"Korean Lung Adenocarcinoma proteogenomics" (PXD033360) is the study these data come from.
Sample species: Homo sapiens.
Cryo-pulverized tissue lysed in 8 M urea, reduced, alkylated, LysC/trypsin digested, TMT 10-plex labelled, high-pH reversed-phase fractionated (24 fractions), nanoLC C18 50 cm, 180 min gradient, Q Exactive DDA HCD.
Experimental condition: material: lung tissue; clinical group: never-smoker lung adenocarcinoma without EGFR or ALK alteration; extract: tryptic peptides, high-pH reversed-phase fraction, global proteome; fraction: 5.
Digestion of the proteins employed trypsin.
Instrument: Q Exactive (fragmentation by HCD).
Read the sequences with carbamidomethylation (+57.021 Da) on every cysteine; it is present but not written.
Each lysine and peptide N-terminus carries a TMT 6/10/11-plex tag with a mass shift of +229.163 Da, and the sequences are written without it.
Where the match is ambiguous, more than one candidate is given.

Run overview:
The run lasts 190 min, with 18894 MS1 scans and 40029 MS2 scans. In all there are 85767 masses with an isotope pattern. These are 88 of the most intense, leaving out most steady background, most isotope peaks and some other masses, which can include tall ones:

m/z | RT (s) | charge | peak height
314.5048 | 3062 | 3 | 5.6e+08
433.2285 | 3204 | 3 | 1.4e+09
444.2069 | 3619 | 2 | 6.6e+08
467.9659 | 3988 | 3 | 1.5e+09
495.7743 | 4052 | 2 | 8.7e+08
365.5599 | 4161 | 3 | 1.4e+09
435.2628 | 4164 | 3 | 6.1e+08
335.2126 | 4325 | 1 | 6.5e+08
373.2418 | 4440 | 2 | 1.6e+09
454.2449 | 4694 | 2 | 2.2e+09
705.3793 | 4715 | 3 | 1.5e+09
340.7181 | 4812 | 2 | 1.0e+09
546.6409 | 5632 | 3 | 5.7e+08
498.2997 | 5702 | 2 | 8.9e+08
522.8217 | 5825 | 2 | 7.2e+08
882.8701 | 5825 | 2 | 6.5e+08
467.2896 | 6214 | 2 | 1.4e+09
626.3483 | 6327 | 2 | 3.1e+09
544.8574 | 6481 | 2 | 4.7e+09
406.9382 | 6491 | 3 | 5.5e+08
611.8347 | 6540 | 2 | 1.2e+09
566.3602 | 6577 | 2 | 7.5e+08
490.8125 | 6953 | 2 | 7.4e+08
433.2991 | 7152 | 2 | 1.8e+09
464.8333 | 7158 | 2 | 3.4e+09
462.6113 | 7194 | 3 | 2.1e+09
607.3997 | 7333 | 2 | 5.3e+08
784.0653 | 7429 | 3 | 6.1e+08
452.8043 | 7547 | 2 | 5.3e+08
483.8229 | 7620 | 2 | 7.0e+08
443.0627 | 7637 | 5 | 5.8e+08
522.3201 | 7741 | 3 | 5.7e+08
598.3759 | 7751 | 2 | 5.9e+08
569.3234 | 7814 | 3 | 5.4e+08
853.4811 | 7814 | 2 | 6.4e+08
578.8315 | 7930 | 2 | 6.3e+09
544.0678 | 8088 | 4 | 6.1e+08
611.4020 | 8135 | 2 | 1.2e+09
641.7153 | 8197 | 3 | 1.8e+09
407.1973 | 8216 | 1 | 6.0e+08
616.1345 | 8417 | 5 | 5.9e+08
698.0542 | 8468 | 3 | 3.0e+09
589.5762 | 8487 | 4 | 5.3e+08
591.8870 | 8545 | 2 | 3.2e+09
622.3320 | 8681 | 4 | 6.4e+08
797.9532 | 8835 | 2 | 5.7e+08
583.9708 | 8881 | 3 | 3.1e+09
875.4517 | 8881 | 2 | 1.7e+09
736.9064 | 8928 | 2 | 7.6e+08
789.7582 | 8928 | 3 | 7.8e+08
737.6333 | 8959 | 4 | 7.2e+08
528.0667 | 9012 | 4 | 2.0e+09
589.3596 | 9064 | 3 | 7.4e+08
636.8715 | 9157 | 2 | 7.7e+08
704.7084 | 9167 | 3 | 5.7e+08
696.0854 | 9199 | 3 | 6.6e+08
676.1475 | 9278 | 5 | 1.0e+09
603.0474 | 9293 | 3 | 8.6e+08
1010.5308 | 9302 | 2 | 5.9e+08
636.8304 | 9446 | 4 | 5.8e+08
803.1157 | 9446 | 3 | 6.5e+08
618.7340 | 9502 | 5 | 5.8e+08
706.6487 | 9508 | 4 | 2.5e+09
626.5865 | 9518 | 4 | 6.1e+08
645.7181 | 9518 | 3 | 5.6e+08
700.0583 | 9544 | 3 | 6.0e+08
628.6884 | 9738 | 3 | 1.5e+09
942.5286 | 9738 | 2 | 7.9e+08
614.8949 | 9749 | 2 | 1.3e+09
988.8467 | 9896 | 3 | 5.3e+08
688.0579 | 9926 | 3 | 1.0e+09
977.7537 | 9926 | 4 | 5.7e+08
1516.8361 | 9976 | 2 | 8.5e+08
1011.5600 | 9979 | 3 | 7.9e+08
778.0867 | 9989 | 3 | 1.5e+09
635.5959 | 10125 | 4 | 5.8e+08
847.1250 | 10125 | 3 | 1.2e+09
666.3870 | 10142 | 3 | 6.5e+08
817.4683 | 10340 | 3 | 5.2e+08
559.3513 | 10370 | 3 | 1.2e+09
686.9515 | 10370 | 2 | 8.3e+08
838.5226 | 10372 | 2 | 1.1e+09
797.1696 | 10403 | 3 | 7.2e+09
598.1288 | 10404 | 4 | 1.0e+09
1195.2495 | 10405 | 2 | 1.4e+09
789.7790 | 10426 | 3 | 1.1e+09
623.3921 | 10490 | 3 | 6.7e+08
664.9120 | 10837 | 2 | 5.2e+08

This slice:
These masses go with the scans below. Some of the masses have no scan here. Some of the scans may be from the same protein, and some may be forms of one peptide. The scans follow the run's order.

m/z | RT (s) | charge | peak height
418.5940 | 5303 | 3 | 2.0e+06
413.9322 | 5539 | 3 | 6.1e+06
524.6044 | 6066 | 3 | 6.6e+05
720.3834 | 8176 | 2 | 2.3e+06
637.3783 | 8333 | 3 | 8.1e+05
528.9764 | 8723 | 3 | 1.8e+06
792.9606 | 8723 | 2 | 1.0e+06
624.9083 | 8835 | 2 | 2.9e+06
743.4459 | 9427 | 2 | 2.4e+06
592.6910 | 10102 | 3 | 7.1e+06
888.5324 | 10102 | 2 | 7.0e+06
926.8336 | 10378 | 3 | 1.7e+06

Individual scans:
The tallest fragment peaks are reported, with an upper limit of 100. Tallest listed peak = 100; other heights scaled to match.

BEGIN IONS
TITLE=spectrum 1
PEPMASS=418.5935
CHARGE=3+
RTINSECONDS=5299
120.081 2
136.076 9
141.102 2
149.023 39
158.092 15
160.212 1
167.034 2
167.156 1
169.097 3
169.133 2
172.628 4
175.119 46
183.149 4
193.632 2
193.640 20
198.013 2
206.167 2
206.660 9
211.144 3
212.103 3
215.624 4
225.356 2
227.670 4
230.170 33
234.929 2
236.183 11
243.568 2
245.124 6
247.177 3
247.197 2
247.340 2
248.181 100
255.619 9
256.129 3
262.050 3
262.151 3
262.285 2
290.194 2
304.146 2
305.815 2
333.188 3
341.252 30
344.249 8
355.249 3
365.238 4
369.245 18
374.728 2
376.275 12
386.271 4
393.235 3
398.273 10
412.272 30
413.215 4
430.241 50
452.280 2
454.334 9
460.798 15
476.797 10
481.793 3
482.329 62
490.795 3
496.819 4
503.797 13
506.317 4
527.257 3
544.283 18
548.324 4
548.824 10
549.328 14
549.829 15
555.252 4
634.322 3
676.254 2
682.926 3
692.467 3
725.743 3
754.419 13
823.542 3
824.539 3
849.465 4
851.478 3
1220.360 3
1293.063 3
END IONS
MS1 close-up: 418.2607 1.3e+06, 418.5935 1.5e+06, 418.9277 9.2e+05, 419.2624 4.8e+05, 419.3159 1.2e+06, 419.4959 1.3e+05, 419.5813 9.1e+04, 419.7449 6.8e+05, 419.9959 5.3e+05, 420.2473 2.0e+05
Annotation:
m/z 158.09: y1-NH3
m/z 175.12: y1
m/z 193.64: b1++
m/z 215.62: y4++
m/z 230.17: whole tag
m/z 245.12: y2-NH3
m/z 256.13: internal PAS
m/z 262.15: y2
m/z 290.19: b3-NH3++
m/z 333.19: y3
m/z 355.25: b4++
m/z 386.27: b1
m/z 412.27: b5++
m/z 413.22: y4-NH3
m/z 430.24: y4
m/z 452.28: b6-NH3++
m/z 460.80: b6++
m/z 482.33: b2-NH3
m/z 527.26: y5-NH3
m/z 544.28: y5
m/z 692.47: b4-NH3
m/z 754.42: y7
m/z 823.54: b5
m/z 824.54: b5 isotope
Sequence: RIPINPASR via the M+1 peak, probability 0.99
Protein: eIF-2-alpha kinase GCN2 (EIF2AK4, Q9P2K8)

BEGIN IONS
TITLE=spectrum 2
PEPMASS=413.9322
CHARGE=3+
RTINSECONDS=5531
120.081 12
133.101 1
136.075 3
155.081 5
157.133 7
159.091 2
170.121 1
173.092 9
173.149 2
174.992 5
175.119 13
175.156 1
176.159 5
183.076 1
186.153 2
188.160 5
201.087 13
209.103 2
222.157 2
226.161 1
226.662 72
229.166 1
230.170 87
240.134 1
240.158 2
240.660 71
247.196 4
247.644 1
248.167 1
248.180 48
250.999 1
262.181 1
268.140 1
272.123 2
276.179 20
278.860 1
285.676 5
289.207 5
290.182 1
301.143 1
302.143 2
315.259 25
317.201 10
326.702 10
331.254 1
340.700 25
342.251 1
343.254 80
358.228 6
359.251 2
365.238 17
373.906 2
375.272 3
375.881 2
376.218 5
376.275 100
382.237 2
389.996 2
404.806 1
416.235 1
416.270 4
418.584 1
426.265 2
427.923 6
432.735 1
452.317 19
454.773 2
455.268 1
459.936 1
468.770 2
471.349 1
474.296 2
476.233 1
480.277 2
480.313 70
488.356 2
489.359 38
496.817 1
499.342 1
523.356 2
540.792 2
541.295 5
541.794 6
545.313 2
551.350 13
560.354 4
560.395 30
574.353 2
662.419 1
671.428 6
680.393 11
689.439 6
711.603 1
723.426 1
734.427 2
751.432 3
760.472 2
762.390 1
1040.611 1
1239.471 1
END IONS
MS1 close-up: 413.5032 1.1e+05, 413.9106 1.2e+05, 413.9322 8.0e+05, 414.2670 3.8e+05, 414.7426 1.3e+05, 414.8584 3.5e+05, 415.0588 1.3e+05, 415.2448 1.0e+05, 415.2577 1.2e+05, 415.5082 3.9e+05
Annotation:
m/z 173.09: internal AE-CO
m/z 183.08: internal AE-H2O
m/z 201.09: internal AE
m/z 209.10: internal HA
m/z 230.17: whole tag
m/z 240.66: b2++
m/z 272.12: internal AEA
m/z 276.18: b3++
m/z 315.26: a1
m/z 340.70: b4++
m/z 343.25: b1
m/z 359.25: y1-NH3
m/z 376.22: b5++
m/z 376.28: y1
m/z 452.32: a2
m/z 471.35: y2-H2O
m/z 480.31: b2
m/z 489.36: y2
m/z 523.36: a3
m/z 551.35: b3
m/z 560.40: y3
m/z 671.43: y4-H2O
m/z 680.39: b4
m/z 689.44: y4
m/z 751.43: b5
m/z 760.47: y5
Sequence: LHAEAIK, probability 0.99
Protein: Large ribosomal subunit protein mL40 (MRPL40, Q9NQ50)

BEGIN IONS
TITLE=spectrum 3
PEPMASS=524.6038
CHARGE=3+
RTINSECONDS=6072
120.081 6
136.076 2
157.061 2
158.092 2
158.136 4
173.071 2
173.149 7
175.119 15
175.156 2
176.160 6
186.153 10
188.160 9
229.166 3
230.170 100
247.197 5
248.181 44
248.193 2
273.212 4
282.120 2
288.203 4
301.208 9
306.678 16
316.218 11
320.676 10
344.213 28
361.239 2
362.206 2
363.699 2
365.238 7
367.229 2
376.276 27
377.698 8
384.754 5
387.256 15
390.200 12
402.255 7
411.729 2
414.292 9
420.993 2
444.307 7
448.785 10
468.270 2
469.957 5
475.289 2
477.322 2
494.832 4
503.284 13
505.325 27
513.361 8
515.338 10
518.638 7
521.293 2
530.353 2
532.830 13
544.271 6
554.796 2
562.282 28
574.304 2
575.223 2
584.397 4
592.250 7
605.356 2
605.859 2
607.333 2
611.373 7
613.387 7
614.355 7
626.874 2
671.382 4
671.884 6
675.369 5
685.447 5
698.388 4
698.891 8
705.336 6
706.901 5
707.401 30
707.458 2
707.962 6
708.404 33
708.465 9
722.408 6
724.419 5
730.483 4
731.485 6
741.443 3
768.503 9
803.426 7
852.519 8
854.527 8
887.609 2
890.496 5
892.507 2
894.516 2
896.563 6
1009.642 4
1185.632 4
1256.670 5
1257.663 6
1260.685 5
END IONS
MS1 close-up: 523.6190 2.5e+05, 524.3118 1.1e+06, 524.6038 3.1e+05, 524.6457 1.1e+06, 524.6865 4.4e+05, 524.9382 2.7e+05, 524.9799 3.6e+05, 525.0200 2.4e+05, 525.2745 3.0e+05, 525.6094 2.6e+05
Annotation:
m/z 158.09: y1-NH3
m/z 175.12: y1
m/z 230.17: whole tag
m/z 320.68: b3++
m/z 362.21: a1
m/z 377.70: b4++
m/z 390.20: b1
m/z 475.29: a2
m/z 503.28: b2
m/z 562.28: b7-NH3++
m/z 575.22: y4-NH3
m/z 592.25: y4
m/z 705.34: y5
Sequence: CLHNLICQER, probability 0.90
Protein: Adhesion G protein-coupled receptor F5 (ADGRF5, Q8IZF2)

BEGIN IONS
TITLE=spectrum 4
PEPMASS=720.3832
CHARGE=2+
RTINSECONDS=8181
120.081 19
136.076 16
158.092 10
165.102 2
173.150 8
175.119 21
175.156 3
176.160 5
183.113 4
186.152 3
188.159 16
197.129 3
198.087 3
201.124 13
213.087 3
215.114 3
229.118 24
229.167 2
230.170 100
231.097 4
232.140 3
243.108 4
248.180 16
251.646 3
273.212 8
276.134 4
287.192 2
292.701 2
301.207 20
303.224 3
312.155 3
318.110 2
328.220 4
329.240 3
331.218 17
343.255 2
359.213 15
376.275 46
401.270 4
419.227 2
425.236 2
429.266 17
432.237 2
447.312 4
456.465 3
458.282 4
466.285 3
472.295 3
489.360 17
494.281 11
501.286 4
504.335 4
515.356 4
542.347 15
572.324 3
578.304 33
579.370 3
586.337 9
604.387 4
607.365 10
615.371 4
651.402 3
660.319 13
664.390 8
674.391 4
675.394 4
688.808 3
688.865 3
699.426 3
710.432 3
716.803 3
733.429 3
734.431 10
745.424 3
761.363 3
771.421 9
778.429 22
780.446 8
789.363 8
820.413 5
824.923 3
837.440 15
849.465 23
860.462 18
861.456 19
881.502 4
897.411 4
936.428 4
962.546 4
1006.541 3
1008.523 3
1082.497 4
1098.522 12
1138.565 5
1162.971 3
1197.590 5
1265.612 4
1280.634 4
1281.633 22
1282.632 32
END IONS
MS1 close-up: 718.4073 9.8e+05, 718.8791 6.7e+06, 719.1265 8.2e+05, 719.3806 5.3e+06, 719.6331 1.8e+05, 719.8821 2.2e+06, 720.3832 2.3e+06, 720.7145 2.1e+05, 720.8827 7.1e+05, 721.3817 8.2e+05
Annotation:
m/z 120.08: F immonium
m/z 230.17: whole tag
m/z 331.22: a1
m/z 359.21: b1
m/z 376.28: y1
m/z 504.34: y2
m/z 651.40: y3
m/z 660.32: b3
m/z 761.36: a4
m/z 780.45: y4
m/z 789.36: b4
m/z 936.43: b5
Sequence: EWDEFQK, probability 0.95
Protein: Zinc finger protein 830 (ZNF830, Q96NB3)

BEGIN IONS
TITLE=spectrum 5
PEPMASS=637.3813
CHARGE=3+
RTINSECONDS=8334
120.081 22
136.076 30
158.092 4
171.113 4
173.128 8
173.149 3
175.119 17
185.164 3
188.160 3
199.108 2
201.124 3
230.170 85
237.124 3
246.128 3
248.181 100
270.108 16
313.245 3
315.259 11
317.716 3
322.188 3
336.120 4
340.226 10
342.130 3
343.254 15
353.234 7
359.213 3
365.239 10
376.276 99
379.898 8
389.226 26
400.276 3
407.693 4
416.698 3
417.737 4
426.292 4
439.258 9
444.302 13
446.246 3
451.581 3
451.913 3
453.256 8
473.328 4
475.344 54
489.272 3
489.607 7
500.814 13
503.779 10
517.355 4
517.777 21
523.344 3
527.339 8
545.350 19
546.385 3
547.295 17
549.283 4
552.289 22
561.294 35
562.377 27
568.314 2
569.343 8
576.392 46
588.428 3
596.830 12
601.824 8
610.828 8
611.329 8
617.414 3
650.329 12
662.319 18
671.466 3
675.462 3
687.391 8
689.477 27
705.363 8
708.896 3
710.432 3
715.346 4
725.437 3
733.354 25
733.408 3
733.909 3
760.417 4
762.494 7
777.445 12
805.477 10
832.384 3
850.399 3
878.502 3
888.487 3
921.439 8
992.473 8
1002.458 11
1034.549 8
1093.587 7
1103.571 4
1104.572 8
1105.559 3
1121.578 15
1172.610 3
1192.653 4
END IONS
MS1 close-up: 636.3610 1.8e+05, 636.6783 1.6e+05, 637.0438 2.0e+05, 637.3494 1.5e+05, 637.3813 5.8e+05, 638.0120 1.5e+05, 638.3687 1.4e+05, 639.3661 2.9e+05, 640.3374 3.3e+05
Annotation:
m/z 136.08: Y immonium
m/z 230.17: whole tag
m/z 376.28: y1
m/z 389.23: b4++
m/z 417.74: b5++
m/z 453.26: b6++
m/z 475.34: y2
m/z 517.78: b7++
m/z 552.29: b8-H2O++
m/z 561.29: b8++
m/z 576.39: y3
m/z 601.82: b9-H2O++
m/z 610.83: b9++
m/z 611.33: b9++ isotope
m/z 671.47: y4-H2O
m/z 689.48: y4
m/z 760.42: b4-NH3
m/z 777.45: b4
m/z 1034.55: b7
m/z 1093.59: a8
m/z 1103.57: b8-H2O
m/z 1104.57: b8-H2O isotope
m/z 1121.58: b8
Sequence: RYLDGAESVLTVK via the M+1 peak, probability 0.90
Protein: Adhesion G protein-coupled receptor F5 (ADGRF5, Q8IZF2)

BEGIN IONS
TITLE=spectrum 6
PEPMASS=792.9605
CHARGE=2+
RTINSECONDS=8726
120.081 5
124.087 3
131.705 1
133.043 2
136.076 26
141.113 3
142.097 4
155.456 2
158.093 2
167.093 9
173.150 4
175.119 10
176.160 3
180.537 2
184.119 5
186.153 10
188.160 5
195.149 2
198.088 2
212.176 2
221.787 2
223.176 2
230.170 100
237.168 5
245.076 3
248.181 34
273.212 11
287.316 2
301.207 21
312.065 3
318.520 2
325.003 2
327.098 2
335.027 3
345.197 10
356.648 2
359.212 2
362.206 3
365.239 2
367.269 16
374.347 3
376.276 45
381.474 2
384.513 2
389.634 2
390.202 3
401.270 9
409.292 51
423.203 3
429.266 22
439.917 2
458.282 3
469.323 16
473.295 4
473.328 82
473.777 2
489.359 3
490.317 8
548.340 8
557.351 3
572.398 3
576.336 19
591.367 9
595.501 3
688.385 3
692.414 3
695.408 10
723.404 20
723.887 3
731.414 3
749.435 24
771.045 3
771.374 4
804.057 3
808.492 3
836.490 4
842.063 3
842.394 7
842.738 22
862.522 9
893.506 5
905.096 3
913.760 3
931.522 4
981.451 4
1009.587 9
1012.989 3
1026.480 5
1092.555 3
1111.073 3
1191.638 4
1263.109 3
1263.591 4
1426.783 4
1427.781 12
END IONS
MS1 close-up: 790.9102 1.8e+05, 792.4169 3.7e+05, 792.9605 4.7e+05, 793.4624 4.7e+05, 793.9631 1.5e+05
Annotation:
m/z 120.08: F immonium
m/z 230.17: whole tag
m/z 273.21: a1
m/z 301.21: b1
m/z 376.28: y1
m/z 401.27: a2
m/z 423.20: internal QFF
m/z 429.27: b2
m/z 473.30: y2-NH3
m/z 490.32: y2
m/z 548.34: a3
m/z 576.34: b3
m/z 591.37: y3
m/z 692.41: y4
m/z 695.41: a4
m/z 723.40: b4
m/z 749.44: y5
m/z 808.49: a5
m/z 836.49: b5
m/z 862.52: y6
m/z 893.51: b6
m/z 1009.59: y7
m/z 1191.64: b9-H2O
Sequence: AQFFLGTTNK, probability 0.99
Protein: Armadillo repeat-containing protein 1 (ARMC1, Q9NVT9)

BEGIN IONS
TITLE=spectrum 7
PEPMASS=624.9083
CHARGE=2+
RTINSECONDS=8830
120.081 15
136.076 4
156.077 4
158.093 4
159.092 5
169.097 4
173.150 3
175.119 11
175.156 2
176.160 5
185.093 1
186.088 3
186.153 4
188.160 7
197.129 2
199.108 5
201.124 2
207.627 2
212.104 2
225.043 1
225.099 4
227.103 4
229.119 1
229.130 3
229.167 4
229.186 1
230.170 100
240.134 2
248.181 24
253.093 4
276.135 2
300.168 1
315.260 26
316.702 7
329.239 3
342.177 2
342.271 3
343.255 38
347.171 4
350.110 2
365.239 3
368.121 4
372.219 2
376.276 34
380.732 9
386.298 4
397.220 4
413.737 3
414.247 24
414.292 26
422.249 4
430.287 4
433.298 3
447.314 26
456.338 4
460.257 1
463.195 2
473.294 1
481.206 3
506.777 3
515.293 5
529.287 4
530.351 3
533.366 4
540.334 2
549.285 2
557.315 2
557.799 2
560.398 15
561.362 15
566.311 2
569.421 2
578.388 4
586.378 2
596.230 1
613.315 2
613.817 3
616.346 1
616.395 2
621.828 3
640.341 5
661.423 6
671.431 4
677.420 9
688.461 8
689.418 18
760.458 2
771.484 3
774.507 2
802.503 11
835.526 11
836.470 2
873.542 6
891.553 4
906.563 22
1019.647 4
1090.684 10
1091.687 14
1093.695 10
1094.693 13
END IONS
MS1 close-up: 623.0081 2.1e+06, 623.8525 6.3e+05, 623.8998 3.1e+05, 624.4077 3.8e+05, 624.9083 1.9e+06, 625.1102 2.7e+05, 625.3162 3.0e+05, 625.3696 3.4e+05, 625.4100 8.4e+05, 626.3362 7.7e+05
Annotation:
m/z 120.08: F immonium
m/z 230.17: whole tag
m/z 315.26: a1
m/z 343.26: b1
m/z 347.17: internal AFQ
m/z 376.28: y1
m/z 386.30: a2
m/z 414.29: b2
m/z 430.29: y2-NH3
m/z 447.31: y2
m/z 460.26: internal AFQL
m/z 533.37: a3
m/z 560.40: y3
m/z 561.36: b3
m/z 616.40: parent-NH3++
m/z 661.42: a4
m/z 671.43: y4-NH3
m/z 688.46: y4
m/z 689.42: b4
m/z 774.51: a5
m/z 802.50: b5
m/z 835.53: y5
m/z 873.54: b6
m/z 906.56: y6
Sequence: IAFQLAK, probability 0.99
Protein: Supervillin (SVIL, O95425)

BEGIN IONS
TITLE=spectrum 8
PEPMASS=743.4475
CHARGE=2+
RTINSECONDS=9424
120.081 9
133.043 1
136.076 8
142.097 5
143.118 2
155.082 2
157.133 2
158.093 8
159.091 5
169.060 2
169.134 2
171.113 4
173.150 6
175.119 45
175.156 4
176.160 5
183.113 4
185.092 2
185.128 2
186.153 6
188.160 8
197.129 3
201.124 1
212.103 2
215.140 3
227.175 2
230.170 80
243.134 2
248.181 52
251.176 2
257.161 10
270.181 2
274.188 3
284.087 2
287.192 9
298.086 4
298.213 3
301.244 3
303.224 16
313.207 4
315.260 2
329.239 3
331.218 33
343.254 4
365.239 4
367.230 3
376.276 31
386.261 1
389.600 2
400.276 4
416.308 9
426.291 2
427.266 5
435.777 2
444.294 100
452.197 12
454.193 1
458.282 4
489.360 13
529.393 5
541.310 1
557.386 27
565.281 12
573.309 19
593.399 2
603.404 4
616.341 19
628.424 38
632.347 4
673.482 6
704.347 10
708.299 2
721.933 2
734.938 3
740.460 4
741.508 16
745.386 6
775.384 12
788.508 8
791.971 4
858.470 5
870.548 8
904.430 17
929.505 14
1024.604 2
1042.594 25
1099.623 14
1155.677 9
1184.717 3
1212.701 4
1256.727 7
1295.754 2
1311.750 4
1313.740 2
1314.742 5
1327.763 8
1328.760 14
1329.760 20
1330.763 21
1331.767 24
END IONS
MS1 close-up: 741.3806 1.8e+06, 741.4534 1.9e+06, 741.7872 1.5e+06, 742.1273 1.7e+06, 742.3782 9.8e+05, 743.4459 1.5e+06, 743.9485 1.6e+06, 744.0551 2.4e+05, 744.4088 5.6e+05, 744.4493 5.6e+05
Annotation:
m/z 143.12: internal GL-CO
m/z 157.13: internal LA-CO
m/z 158.09: y1-NH3
m/z 171.11: internal GL
m/z 175.12: y1
m/z 185.13: internal LA
m/z 215.14: internal LE-CO
m/z 227.18: internal LL
m/z 230.17: whole tag
m/z 243.13: internal LE
m/z 257.16: y2-NH3
m/z 270.18: internal GLV
m/z 274.19: y2
m/z 298.21: internal LLA
m/z 303.22: a1
m/z 331.22: b1
m/z 416.31: a2
m/z 426.29: b2-H2O
m/z 427.27: y4-NH3
m/z 529.39: a3
m/z 541.31: y5-H2O
m/z 557.39: b3
m/z 616.34: y6
m/z 628.42: b4
m/z 734.94: parent-NH3++
m/z 741.51: b5
m/z 745.39: y7
m/z 858.47: y8
m/z 870.55: b6
m/z 929.51: y9
m/z 1042.59: b8
m/z 1099.62: b9
m/z 1155.68: y11
m/z 1184.72: a10
m/z 1212.70: b10
Sequence: TLLALEGDGLVR, probability 0.99
Protein: Supervillin (SVIL, O95425)

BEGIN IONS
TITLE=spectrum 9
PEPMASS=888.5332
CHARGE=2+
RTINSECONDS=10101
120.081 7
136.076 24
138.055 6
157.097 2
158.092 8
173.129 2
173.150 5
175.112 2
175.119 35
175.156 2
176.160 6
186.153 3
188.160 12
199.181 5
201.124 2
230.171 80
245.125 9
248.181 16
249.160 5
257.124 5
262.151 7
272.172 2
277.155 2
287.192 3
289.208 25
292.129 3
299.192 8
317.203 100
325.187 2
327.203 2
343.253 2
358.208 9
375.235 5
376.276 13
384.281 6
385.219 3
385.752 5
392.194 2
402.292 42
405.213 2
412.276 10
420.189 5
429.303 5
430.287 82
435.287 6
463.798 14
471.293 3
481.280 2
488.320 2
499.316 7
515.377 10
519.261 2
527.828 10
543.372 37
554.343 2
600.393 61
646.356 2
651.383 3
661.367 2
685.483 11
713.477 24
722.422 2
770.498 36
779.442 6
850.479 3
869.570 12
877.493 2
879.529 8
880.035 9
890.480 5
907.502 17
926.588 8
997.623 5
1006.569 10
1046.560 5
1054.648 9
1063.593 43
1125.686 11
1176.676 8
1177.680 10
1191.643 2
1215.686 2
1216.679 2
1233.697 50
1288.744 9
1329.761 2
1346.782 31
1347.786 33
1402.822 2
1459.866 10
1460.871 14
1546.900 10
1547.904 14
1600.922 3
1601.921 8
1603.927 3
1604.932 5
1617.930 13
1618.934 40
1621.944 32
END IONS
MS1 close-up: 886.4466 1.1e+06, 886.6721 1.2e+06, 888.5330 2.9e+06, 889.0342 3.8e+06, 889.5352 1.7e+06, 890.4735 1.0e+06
Annotation:
m/z 136.08: Y immonium
m/z 157.10: internal GV
m/z 158.09: y1-NH3
m/z 173.13: internal LS-CO
m/z 175.12: y1
m/z 201.12: internal LS
m/z 230.17: whole tag
m/z 245.13: y2-NH3
m/z 249.16: internal YI-CO
m/z 257.12: internal GAGA
m/z 262.15: y2
m/z 277.16: internal YI
m/z 289.21: a1
m/z 292.13: internal GAY
m/z 317.20: b1
m/z 327.20: internal GIGV
m/z 358.21: y3-NH3
m/z 375.24: y3
m/z 402.29: a2
m/z 405.21: internal GAYI
m/z 412.28: b2-H2O
m/z 430.29: b2
m/z 471.29: y4-NH3
m/z 488.32: y4
m/z 515.38: a3
m/z 543.37: b3
m/z 600.39: b4
m/z 651.38: y5
m/z 685.48: a5
m/z 713.48: b5
m/z 722.42: y6
m/z 770.50: b6
m/z 779.44: y7
m/z 850.48: y8
m/z 869.57: b7
m/z 879.53: parent-H2O++
m/z 880.04: parent-H2O++ isotope
m/z 890.48: y9-NH3
m/z 907.50: y9
m/z 926.59: b8
m/z 997.62: b9
m/z 1006.57: y10
m/z 1046.56: y11-NH3
m/z 1054.65: b10
m/z 1063.59: y11
m/z 1125.69: b11
m/z 1176.68: y12
m/z 1177.68: y12 isotope
m/z 1215.69: y13-H2O
m/z 1216.68: y13-NH3
m/z 1233.70: y13
m/z 1288.74: b12
m/z 1329.76: y14-NH3
m/z 1346.78: y14
m/z 1347.79: y14 isotope
m/z 1459.87: y15
m/z 1460.87: y15 isotope
Sequence: SIIGIGVGAGAYILSR, probability 0.99
Protein: Protein NDRG3 (NDRG3, Q9UGV2)

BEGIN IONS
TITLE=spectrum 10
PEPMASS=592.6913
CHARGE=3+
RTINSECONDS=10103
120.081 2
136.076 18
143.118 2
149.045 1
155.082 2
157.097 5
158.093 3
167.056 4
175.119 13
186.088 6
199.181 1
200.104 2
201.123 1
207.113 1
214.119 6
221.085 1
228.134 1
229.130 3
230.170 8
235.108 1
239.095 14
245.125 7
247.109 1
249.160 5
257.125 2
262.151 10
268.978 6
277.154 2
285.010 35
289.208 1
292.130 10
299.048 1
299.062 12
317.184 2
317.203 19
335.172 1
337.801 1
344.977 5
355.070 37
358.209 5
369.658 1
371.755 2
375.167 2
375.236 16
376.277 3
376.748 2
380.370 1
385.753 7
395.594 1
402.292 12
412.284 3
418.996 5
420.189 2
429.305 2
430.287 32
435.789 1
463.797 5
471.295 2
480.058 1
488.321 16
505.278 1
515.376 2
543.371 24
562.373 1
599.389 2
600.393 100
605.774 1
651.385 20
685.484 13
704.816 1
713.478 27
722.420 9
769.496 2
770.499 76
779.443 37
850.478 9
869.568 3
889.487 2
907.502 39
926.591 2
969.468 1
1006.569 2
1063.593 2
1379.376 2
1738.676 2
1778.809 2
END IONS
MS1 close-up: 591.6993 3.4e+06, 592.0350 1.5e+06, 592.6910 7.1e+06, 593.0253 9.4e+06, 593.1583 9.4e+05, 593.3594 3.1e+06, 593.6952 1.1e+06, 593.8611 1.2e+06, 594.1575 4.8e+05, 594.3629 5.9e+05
The same neutral mass as scan 9, in a different charge state and at about the same time. Recurring here: scan 9's y4, y5, y6, y7, y8, y9, y10 and y11.
Annotation:
m/z 136.08: Y immonium
m/z 157.10: internal GV
m/z 158.09: y1-NH3
m/z 175.12: y1
m/z 186.09: internal GAG
m/z 200.10: internal AGA
m/z 201.12: internal LS
m/z 207.11: internal AY-CO
m/z 214.12: internal GVG
m/z 228.13: internal GIG
m/z 230.17: whole tag
m/z 235.11: internal AY
m/z 245.13: y2-NH3
m/z 249.16: internal YI-CO
m/z 257.13: internal GAGA
m/z 262.15: y2
m/z 277.15: internal YI
m/z 289.21: a1
m/z 292.13: internal GAY
m/z 317.20: b1
m/z 358.21: y3-NH3
m/z 375.24: y3
m/z 402.29: a2
m/z 430.29: b2
m/z 471.30: y4-NH3
m/z 488.32: y4
m/z 515.38: a3
m/z 543.37: b3
m/z 600.39: b4
m/z 651.39: y5
m/z 685.48: a5
m/z 713.48: b5
m/z 722.42: y6
m/z 770.50: b6
m/z 779.44: y7
m/z 850.48: y8
m/z 869.57: b7
m/z 889.49: y9-H2O
m/z 907.50: y9
m/z 926.59: b8
m/z 1006.57: y10
m/z 1063.59: y11
Sequence: SIIGIGVGAGAYILSR, probability 0.99
Protein: Protein NDRG3 (NDRG3, Q9UGV2)

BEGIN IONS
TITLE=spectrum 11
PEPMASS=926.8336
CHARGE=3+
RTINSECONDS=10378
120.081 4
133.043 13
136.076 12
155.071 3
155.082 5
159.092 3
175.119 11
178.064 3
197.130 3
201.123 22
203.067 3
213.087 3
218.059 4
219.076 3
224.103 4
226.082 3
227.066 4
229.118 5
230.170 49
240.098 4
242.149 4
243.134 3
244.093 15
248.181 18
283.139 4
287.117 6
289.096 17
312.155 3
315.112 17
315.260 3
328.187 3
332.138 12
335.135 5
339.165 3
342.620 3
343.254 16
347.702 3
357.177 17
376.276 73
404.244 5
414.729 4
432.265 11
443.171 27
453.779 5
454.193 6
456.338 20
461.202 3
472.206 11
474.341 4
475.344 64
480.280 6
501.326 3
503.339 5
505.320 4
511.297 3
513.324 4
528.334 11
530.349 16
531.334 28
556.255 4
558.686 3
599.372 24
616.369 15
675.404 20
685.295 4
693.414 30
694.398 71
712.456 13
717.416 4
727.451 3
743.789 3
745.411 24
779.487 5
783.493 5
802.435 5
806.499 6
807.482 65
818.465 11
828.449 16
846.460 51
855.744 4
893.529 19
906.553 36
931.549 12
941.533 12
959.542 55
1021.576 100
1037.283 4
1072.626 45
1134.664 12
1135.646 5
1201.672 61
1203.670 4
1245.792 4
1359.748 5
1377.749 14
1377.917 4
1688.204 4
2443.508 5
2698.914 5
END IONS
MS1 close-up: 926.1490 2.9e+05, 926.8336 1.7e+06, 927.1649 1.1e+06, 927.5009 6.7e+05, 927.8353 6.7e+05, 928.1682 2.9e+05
Annotation:
m/z 133.04: C(cam) immonium
m/z 159.09: W immonium
m/z 230.17: whole tag
m/z 315.11: internal PGC
m/z 315.26: a1
m/z 343.25: b1
m/z 376.28: y1
m/z 443.17: internal PGCQ
m/z 456.34: b2
m/z 475.34: y2
m/z 556.26: internal PGCQL
m/z 616.37: b3
m/z 675.40: y3-H2O
m/z 685.30: internal PGCQLE
m/z 693.41: y3
m/z 717.42: a4
m/z 745.41: b4
m/z 806.50: y4
m/z 818.47: a5
m/z 828.45: b5-H2O
m/z 846.46: b5
m/z 893.53: y5
m/z 931.55: a6
m/z 941.53: b6-H2O
m/z 959.54: b6
m/z 1072.63: b7
m/z 1135.65: y7
m/z 1201.67: b8
Sequence: LLCETLLEPGCQLESLW[+31.9898]VK, probability 0.90
Protein: Ribonuclease inhibitor (RNH1, P13489)

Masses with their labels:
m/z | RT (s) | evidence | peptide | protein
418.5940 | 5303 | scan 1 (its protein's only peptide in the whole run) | RIPINPASR via the M+1 peak | EIF2AK4 (rests on one peptide)
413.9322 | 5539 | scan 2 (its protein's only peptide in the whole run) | LHAEAIK | MRPL40 (rests on one peptide)
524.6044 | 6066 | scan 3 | CLHNLICQER | ADGRF5
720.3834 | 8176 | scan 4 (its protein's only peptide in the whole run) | EWDEFQK | ZNF830 (rests on one peptide)
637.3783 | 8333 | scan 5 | RYLDGAESVLTVK via the M+1 peak | ADGRF5
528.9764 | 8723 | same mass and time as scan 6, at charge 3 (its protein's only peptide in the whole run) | AQFFLGTTNK | ARMC1 (rests on one peptide)
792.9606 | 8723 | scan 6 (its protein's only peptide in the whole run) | AQFFLGTTNK | ARMC1 (rests on one peptide)
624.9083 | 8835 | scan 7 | IAFQLAK | SVIL
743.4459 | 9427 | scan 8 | TLLALEGDGLVR | SVIL
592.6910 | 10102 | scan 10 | SIIGIGVGAGAYILSR | NDRG3
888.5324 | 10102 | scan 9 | SIIGIGVGAGAYILSR | NDRG3
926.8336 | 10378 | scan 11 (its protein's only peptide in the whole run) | LLCETLLEPGCQLESLW[+31.9898]VK | RNH1 (rests on one peptide)

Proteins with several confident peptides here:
- Scans 3 and 5: 2 peptides of Adhesion G protein-coupled receptor F5 (ADGRF5, Q8IZF2). These scans cover residues 133-142 and 521-533 of its 1346 residues.
- Scans 7 and 8: 2 peptides of Supervillin (SVIL, O95425). These scans cover residues 455-466 and 1618-1624 of its 2214 residues.